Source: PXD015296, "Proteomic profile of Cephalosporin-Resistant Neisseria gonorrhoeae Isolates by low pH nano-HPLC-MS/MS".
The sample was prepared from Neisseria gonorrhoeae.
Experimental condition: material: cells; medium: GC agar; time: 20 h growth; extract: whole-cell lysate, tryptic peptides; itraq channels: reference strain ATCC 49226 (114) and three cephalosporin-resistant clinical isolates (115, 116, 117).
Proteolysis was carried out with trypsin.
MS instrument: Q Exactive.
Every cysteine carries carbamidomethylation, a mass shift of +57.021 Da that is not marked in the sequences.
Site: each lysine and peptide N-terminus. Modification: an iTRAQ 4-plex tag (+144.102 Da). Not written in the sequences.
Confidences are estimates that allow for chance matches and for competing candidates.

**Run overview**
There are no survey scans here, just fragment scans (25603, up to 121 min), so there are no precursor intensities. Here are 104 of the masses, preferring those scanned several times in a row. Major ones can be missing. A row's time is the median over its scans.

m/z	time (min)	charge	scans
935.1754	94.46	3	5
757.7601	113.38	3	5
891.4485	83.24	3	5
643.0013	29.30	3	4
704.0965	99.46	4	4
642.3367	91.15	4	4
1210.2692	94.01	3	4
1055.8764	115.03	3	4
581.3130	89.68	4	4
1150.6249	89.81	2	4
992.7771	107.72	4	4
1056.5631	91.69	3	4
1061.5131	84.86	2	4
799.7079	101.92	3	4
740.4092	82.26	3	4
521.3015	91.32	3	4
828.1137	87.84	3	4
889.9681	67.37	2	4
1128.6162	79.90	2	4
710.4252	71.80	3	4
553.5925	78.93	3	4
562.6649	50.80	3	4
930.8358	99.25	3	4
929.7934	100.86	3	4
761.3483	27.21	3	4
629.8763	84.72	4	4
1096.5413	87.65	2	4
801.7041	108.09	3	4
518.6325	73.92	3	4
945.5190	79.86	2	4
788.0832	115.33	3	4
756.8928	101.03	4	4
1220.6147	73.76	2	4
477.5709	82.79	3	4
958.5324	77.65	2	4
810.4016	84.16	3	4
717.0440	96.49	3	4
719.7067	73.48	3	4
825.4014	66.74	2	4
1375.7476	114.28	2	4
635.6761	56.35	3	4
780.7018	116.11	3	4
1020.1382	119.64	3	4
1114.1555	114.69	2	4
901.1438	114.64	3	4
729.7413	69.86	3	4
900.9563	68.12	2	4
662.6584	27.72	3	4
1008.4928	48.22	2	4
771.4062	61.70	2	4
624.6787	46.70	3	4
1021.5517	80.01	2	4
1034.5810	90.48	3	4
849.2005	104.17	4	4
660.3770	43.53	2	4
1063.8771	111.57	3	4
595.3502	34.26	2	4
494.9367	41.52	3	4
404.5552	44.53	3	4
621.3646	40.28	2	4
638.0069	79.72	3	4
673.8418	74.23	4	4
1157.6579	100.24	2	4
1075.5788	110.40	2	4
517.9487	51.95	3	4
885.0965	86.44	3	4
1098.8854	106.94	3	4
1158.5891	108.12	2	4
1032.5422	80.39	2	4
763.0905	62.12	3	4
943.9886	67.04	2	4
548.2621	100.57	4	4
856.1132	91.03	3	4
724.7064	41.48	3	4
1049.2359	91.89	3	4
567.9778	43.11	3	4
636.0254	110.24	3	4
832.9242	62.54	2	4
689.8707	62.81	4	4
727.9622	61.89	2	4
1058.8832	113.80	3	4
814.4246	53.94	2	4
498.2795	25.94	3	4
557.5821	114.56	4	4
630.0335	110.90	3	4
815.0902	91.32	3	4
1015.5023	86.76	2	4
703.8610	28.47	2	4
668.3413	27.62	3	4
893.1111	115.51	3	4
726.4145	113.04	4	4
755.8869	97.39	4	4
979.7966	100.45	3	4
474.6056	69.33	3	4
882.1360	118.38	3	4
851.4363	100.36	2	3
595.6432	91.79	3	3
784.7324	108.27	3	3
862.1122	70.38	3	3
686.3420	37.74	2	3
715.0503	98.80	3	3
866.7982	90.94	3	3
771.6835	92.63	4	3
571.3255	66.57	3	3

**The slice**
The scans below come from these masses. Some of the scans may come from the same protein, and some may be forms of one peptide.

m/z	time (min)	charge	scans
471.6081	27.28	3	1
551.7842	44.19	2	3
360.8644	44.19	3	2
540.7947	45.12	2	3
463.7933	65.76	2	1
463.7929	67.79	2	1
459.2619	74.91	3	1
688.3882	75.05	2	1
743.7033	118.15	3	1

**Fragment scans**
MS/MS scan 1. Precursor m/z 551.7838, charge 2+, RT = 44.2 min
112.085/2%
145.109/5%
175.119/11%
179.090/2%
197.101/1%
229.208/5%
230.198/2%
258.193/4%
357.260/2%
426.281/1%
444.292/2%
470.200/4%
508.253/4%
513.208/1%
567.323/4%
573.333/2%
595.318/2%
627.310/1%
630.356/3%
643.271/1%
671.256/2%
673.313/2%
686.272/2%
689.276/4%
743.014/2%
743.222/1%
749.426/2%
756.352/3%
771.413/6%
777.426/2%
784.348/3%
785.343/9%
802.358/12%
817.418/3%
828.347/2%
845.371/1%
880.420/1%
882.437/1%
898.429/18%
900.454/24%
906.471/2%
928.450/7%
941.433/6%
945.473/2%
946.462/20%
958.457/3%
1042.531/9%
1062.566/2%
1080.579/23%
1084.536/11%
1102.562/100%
Sequence: LVSEGFER + a sodium ion in place of a proton (+21.982 Da) (site open)
Est. probability: 0.40
Alternatives: none of these [0.60]
Fragment annotation: {"1102.562": "precursor", "900.454": "a7", "175.119": "y1", "928.450": "b7", "145.109": "intact tag", "258.193": "b1", "630.356": "b5", "230.198": "a1", "828.347": "y7-NH3", "573.333": "b4", "777.426": "b6", "749.426": "a6", "112.085": "immonium R-NH3", "357.260": "b2", "444.292": "b3", "845.371": "y7", "426.281": "b3-H2O", "513.208": "y4-NH3"}

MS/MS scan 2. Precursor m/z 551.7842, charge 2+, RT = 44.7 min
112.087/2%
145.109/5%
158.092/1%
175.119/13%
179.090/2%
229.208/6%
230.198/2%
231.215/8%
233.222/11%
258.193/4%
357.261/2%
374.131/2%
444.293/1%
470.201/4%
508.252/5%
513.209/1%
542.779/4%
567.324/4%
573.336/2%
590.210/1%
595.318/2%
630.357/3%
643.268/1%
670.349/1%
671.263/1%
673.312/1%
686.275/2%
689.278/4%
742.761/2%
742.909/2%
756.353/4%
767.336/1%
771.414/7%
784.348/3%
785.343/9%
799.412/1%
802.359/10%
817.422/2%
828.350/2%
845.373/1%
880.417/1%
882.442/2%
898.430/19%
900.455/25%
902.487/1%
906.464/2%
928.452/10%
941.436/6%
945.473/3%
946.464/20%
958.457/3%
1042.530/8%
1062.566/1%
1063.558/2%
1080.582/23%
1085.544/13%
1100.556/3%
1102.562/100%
Sequence: LVSEGFER with a sodium ion in place of a proton (+21.982 Da) (unlocalised)
Est. probability: 0.40
Alternatives: none of these [0.60]
Fragment annotation: {"1102.562": "precursor", "900.455": "a7", "175.119": "y1", "928.452": "b7", "771.414": "a6", "145.109": "intact tag", "508.252": "y4", "567.324": "a4", "258.193": "b1", "542.779": "precursor-H2O++", "828.350": "y7-NH3", "230.198": "a1", "595.318": "b4", "112.087": "immonium R-NH3", "357.261": "b2", "799.412": "b6", "158.092": "y1-NH3", "845.373": "y7", "444.293": "b3"}

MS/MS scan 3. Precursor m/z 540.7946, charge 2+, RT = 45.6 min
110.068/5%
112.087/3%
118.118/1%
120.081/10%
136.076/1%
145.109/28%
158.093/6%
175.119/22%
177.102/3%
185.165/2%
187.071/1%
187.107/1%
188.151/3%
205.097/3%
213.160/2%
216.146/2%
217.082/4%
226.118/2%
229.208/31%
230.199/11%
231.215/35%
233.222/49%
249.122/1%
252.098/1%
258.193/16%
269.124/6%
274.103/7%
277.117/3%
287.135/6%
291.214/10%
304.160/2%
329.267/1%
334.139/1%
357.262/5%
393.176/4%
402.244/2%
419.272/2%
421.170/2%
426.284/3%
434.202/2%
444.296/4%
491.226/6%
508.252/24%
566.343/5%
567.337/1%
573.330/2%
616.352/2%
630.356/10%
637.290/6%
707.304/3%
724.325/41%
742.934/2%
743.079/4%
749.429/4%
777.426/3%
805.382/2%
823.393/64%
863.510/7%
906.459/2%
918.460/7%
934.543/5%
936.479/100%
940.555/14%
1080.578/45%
Sequence: LVSEGFER
Est. probability: 0.99
Fragment annotation: {"823.393": "y7", "1080.578": "precursor", "724.325": "y6", "145.109": "intact tag", "508.252": "y4", "175.119": "y1", "258.193": "b1", "230.199": "a1", "120.081": "immonium F", "630.356": "b5", "274.103": "SEG internal", "287.135": "y2-NH3", "637.290": "y5", "491.226": "y4-NH3", "158.093": "y1-NH3", "357.262": "b2", "749.429": "a6", "444.296": "b3", "707.304": "y6-NH3", "426.284": "b3-H2O", "112.087": "immonium R-NH3", "777.426": "b6", "805.382": "y7-H2O", "573.330": "b4", "434.202": "y3-NH3", "906.459": "b7", "421.170": "SEGF internal", "304.160": "y2", "334.139": "EGF internal", "329.267": "a2"}

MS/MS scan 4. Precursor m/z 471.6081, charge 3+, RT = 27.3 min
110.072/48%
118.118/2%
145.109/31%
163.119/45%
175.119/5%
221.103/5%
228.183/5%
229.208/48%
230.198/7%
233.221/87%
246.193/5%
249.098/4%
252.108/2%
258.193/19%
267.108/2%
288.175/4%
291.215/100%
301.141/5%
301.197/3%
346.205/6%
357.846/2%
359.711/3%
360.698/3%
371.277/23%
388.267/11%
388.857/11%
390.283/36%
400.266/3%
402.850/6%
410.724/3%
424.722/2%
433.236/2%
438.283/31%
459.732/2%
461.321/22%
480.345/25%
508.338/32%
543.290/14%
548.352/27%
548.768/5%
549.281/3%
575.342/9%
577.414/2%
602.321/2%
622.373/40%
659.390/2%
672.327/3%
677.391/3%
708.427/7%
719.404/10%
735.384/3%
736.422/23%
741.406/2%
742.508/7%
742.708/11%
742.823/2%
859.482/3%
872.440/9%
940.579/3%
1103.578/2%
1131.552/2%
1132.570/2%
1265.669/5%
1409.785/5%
Sequence: LIHNNESAVK
Est. probability: 0.99
Fragment annotation: {"291.215": "y1", "110.072": "immonium H", "622.373": "b4", "390.283": "y2", "508.338": "b3", "145.109": "intact tag", "548.352": "y4", "480.345": "a3", "371.277": "b2", "736.422": "b5", "461.321": "y3", "258.193": "b1", "708.427": "a5", "230.198": "a1", "677.391": "y5", "359.711": "b5-H2O++", "433.236": "b6++", "252.108": "HN internal", "659.390": "y5-H2O", "424.722": "b6-NH3++"}

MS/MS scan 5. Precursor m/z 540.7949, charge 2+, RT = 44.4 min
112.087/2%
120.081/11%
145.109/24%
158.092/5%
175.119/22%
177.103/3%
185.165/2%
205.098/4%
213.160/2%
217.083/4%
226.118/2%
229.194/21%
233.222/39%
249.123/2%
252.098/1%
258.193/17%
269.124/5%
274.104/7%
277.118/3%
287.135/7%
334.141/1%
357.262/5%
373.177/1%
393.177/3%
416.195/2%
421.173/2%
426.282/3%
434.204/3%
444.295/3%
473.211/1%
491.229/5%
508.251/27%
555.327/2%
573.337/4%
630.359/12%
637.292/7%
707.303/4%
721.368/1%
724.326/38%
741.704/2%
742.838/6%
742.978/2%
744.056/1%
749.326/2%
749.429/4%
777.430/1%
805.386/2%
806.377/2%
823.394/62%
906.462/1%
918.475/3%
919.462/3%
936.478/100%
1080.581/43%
Same precursor as scan 3. The peaks in common include scan 3's b5, b6, b7, y1, y4, y5, y6 and y7.
Sequence: LVSEGFER
Est. probability: 0.99
Fragment annotation: {"823.394": "y7", "1080.581": "precursor", "724.326": "y6", "508.251": "y4", "145.109": "intact tag", "175.119": "y1", "258.193": "b1", "630.359": "b5", "120.081": "immonium F", "287.135": "y2-NH3", "274.104": "SEG internal", "637.292": "y5", "357.262": "b2", "491.229": "y4-NH3", "158.092": "y1-NH3", "707.303": "y6-NH3", "573.337": "b4", "205.098": "GF internal", "217.083": "SE internal", "749.429": "a6", "444.295": "b3", "177.103": "GF-CO internal", "426.282": "b3-H2O", "434.204": "y3-NH3", "277.118": "FE internal", "805.386": "y7-H2O", "112.087": "immonium R-NH3", "555.327": "b4-H2O", "421.173": "SEGF internal", "249.123": "FE-CO internal", "906.462": "b7", "777.430": "b6", "334.141": "EGF internal"}

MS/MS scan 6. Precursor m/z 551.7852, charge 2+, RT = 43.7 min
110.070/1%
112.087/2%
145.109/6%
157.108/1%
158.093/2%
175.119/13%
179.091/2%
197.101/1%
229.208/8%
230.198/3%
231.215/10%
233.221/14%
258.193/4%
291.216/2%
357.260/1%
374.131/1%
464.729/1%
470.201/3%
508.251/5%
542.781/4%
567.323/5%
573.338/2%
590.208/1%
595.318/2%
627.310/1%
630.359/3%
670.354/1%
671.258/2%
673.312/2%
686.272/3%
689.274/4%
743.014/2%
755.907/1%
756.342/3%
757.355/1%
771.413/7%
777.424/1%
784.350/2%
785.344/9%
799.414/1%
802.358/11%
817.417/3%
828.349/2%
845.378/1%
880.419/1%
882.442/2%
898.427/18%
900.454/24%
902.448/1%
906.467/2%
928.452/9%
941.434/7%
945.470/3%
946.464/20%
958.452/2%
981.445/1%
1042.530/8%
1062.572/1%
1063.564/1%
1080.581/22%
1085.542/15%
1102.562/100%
Sequence: LVSEGFER with a sodium ion in place of a proton (+21.982 Da); the site is not settled
Est. probability: 0.40
Alternatives: none of these [0.60]
Fragment annotation: {"1102.562": "precursor", "900.454": "a7", "175.119": "y1", "928.452": "b7", "771.413": "a6", "145.109": "intact tag", "567.323": "a4", "508.251": "y4", "258.193": "b1", "542.781": "precursor-H2O++", "230.198": "a1", "828.349": "y7-NH3", "595.318": "b4", "112.087": "immonium R-NH3", "158.093": "y1-NH3", "799.414": "b6", "357.260": "b2", "845.378": "y7", "157.108": "y1-H2O"}

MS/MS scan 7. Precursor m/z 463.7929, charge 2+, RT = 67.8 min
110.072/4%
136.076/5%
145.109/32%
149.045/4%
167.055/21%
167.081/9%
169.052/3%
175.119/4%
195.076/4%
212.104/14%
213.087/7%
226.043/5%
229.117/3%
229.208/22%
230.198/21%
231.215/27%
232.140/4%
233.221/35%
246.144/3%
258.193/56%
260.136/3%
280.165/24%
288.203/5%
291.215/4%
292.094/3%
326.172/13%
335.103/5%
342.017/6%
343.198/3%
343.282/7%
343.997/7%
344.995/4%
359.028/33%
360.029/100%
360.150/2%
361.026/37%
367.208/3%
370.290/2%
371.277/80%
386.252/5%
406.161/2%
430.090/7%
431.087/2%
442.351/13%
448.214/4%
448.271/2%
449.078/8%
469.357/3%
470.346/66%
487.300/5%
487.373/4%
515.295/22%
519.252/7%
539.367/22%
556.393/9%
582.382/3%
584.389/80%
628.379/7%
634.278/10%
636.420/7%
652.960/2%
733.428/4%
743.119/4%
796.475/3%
Sequence: IIVNPNL
Est. probability: 0.95
Fragment annotation: {"584.389": "b4", "371.277": "b2", "470.346": "b3", "258.193": "b1", "145.109": "intact tag", "230.198": "a1", "326.172": "y3-NH3", "442.351": "a3", "556.393": "a4", "343.282": "a2", "343.198": "y3", "229.117": "y2-NH3", "246.144": "y2"}

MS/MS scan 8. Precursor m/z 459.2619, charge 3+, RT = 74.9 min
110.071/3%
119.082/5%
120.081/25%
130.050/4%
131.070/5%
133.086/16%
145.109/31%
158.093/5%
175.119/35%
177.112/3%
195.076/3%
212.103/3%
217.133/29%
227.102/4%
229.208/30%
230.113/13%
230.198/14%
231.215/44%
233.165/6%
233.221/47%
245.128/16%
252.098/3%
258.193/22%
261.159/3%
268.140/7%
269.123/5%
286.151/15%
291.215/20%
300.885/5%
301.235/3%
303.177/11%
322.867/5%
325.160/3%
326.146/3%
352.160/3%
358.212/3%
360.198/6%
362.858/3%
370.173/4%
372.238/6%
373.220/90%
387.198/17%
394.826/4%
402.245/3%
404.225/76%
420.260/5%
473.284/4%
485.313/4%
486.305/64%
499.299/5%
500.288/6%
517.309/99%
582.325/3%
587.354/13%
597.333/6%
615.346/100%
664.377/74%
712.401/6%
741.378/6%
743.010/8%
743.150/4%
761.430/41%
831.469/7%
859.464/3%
Sequence: IN[+0.9840]LEPFITQR
Est. probability: 0.99
Fragment annotation: {"615.346": "b4", "517.309": "y4", "373.220": "b2", "404.225": "y3", "664.377": "y5", "486.305": "b3", "761.430": "y6", "175.119": "y1", "145.109": "intact tag", "217.133": "PF-CO internal", "120.081": "immonium F", "258.193": "b1", "387.198": "y3-NH3", "245.128": "PF internal", "286.151": "y2-NH3", "230.198": "a1", "587.354": "a4", "230.113": "TQ internal", "303.177": "y2", "831.469": "a6", "712.401": "b5", "597.333": "b4-H2O", "233.165": "FI-CO internal", "158.093": "y1-NH3", "499.299": "y4-H2O", "227.102": "EP internal", "261.159": "FI internal", "212.103": "TQ-H2O internal", "859.464": "b6", "358.212": "PFI internal"}

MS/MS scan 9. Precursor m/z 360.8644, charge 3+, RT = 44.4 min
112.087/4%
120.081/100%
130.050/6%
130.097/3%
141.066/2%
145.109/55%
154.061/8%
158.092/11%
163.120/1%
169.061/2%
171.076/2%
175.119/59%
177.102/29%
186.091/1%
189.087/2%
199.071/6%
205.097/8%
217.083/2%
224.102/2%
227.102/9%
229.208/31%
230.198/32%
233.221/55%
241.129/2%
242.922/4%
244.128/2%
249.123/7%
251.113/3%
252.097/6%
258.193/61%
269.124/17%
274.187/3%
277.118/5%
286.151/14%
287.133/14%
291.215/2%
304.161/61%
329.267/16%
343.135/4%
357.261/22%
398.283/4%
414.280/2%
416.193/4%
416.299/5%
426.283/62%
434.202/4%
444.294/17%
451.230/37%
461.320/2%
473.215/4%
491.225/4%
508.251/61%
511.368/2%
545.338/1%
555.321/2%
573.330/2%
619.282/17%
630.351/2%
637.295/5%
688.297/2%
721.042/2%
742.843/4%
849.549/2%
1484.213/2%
Same neutral mass as scan 3, in a different charge state. Shared peaks include that scan's b2, b3, b4, b5, y1, y2, y4 and y5.
Sequence: LVSEGFER
Est. probability: 0.99
Fragment annotation: {"120.081": "immonium F", "426.283": "b3-H2O", "304.161": "y2", "258.193": "b1", "508.251": "y4", "175.119": "y1", "145.109": "intact tag", "451.230": "y3", "230.198": "a1", "177.102": "GF-CO internal", "357.261": "b2", "444.294": "b3", "619.282": "y5-H2O", "329.267": "a2", "287.133": "y2-NH3", "286.151": "y2-H2O", "158.092": "y1-NH3", "205.097": "GF internal", "249.123": "FE-CO internal", "199.071": "SE-H2O internal", "416.299": "a3", "277.118": "FE internal", "637.295": "y5", "112.087": "immonium R-NH3", "491.225": "y4-NH3", "434.202": "y3-NH3", "555.321": "b4-H2O", "573.330": "b4", "217.083": "SE internal", "189.087": "SE-CO internal", "630.351": "b5", "545.338": "a4"}

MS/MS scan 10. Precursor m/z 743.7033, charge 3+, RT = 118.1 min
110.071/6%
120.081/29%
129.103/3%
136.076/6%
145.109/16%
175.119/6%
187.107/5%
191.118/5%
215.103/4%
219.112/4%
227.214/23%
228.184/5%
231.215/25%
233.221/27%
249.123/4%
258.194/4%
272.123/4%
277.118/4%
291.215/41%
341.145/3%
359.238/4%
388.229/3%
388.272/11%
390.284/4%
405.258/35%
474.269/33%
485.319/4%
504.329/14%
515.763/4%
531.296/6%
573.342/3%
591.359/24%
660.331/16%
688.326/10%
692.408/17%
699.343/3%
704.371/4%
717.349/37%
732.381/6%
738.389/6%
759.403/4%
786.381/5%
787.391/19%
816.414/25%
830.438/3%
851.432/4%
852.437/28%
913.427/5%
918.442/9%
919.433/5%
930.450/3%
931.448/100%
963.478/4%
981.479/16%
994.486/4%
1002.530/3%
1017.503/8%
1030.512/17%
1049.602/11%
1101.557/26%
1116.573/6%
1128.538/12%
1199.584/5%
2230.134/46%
Sequence: LTN[+0.9840]GEGVDVAFECTSVNK
Est. probability: 0.99
Fragment annotation: {"931.448": "b8", "291.215": "y1", "717.349": "b6", "405.258": "y2", "474.269": "b3", "120.081": "immonium F", "852.437": "y6", "1101.557": "b10", "816.414": "b7", "591.359": "y4", "692.408": "y5", "1030.512": "b9", "660.331": "b5", "981.479": "y7", "145.109": "intact tag", "504.329": "y3", "1128.538": "y8", "531.296": "b4", "913.427": "b8-H2O", "1199.584": "y9", "191.118": "AF-CO internal", "187.107": "SV internal", "963.478": "y7-H2O", "359.238": "b2", "277.118": "FE internal", "219.112": "AF internal", "215.103": "VD internal", "249.123": "FE-CO internal", "272.123": "GVD internal", "258.194": "b1", "388.229": "y2-NH3", "573.342": "y4-H2O", "699.343": "b6-H2O"}

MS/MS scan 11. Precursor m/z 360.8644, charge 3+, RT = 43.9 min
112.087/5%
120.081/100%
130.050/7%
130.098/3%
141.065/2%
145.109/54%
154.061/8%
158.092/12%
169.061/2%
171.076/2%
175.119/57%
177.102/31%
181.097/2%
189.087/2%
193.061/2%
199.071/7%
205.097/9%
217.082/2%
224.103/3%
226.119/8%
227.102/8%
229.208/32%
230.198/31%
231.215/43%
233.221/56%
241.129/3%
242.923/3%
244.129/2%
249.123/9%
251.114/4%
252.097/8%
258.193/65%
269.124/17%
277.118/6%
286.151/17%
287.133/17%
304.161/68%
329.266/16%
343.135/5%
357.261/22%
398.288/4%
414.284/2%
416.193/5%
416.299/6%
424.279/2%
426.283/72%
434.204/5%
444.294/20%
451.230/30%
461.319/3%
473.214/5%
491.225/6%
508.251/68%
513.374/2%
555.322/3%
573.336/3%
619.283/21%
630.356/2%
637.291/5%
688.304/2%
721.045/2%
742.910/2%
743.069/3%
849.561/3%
The same precursor as scan 9. Recurring here: scan 9's b3, b4, b5, y1, y2, y3, y4 and y5.
Sequence: LVSEGFER
Est. probability: 0.99
Fragment annotation: {"120.081": "immonium F", "426.283": "b3-H2O", "304.161": "y2", "508.251": "y4", "258.193": "b1", "175.119": "y1", "145.109": "intact tag", "230.198": "a1", "177.102": "GF-CO internal", "451.230": "y3", "357.261": "b2", "619.283": "y5-H2O", "444.294": "b3", "286.151": "y2-H2O", "287.133": "y2-NH3", "329.266": "a2", "158.092": "y1-NH3", "205.097": "GF internal", "249.123": "FE-CO internal", "226.119": "y3++", "199.071": "SE-H2O internal", "491.225": "y4-NH3", "416.299": "a3", "277.118": "FE internal", "434.204": "y3-NH3", "637.291": "y5", "112.087": "immonium R-NH3", "555.322": "b4-H2O", "573.336": "b4", "217.082": "SE internal", "630.356": "b5", "189.087": "SE-CO internal"}

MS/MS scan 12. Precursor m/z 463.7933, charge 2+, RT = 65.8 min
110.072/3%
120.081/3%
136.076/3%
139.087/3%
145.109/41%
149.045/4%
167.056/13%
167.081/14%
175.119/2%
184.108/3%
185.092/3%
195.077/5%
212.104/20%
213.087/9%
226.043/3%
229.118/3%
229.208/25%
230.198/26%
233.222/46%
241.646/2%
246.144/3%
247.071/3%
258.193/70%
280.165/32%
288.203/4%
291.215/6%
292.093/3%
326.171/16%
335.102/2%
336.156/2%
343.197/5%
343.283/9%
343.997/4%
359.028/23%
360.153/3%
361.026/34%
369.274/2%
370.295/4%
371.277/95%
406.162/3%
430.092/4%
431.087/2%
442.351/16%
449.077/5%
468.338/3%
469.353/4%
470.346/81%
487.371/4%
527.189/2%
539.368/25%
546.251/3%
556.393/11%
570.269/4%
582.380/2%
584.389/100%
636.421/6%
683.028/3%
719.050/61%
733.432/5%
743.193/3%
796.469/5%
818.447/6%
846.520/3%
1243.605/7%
Same precursor as scan 7, but 2 min earlier. Shared peaks include scan 7's b1, b2, b3, b4, y2 and y3.
Sequence: IIVNPNL
Est. probability: 0.95
Fragment annotation: {"584.389": "b4", "371.277": "b2", "470.346": "b3", "258.193": "b1", "145.109": "intact tag", "230.198": "a1", "212.104": "NP internal", "442.351": "a3", "326.171": "y3-NH3", "556.393": "a4", "343.283": "a2", "343.197": "y3", "246.144": "y2", "229.118": "y2-NH3", "184.108": "NP-CO internal"}

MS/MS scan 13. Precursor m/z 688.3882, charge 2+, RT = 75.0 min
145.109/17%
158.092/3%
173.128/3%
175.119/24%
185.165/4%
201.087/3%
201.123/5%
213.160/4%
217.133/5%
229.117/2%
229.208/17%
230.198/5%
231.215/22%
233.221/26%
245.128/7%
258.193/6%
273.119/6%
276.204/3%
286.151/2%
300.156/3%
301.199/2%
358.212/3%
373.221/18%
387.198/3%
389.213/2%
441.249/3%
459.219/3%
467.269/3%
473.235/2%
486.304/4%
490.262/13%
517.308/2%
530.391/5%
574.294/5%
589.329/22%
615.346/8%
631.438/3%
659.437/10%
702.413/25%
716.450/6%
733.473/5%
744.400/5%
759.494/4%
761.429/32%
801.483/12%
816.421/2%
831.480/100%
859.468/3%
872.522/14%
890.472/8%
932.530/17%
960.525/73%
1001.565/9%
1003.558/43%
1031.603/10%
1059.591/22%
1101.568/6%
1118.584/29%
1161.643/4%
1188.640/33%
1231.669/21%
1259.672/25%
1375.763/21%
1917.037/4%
Same neutral mass as scan 8, in a different charge state and at about the same time. The peaks in common include that scan's b1, b2, b3, b4, b6, y1, y4 and y6.
Sequence: IN[+0.9840]LEPFITQR
Est. probability: 0.99
Fragment annotation: {"1003.558": "y8", "761.429": "y6", "1118.584": "y9", "175.119": "y1", "1375.763": "precursor", "373.221": "b2", "145.109": "intact tag", "490.262": "FITQ internal", "890.472": "y7", "615.346": "b4", "258.193": "b1", "230.198": "a1", "744.400": "y6-NH3", "486.304": "b3", "158.092": "y1-NH3", "387.198": "y3-NH3", "358.212": "PFI internal", "859.468": "b6", "517.308": "y4", "286.151": "y2-NH3"}

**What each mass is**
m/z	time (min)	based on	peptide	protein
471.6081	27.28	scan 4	LIHNNESAVK	budC
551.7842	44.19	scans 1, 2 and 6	LVSEGFER, carrying a sodium ion in place of a proton (+21.982 Da) at an undetermined site (only a guess)	budC, if the peptide is right
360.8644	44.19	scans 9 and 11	LVSEGFER	budC
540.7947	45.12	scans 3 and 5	LVSEGFER	budC
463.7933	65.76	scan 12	IIVNPNL	budC
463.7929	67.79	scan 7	IIVNPNL	budC
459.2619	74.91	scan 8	IN[+0.9840]LEPFITQR	budC
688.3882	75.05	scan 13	IN[+0.9840]LEPFITQR	budC
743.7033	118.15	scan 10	LTN[+0.9840]GEGVDVAFECTSVNK	budC

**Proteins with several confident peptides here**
- Scans 3, 4, 5, 7, 8, 9, 10, 11, 12 and 13: 5 peptides of (R,R)-butanediol dehydrogenase (budC, Q5FA46). These scans cover residues 237-254, 315-324 and 330-354 of its 354 residues. Scans 1, 2 and 6 may belong here too.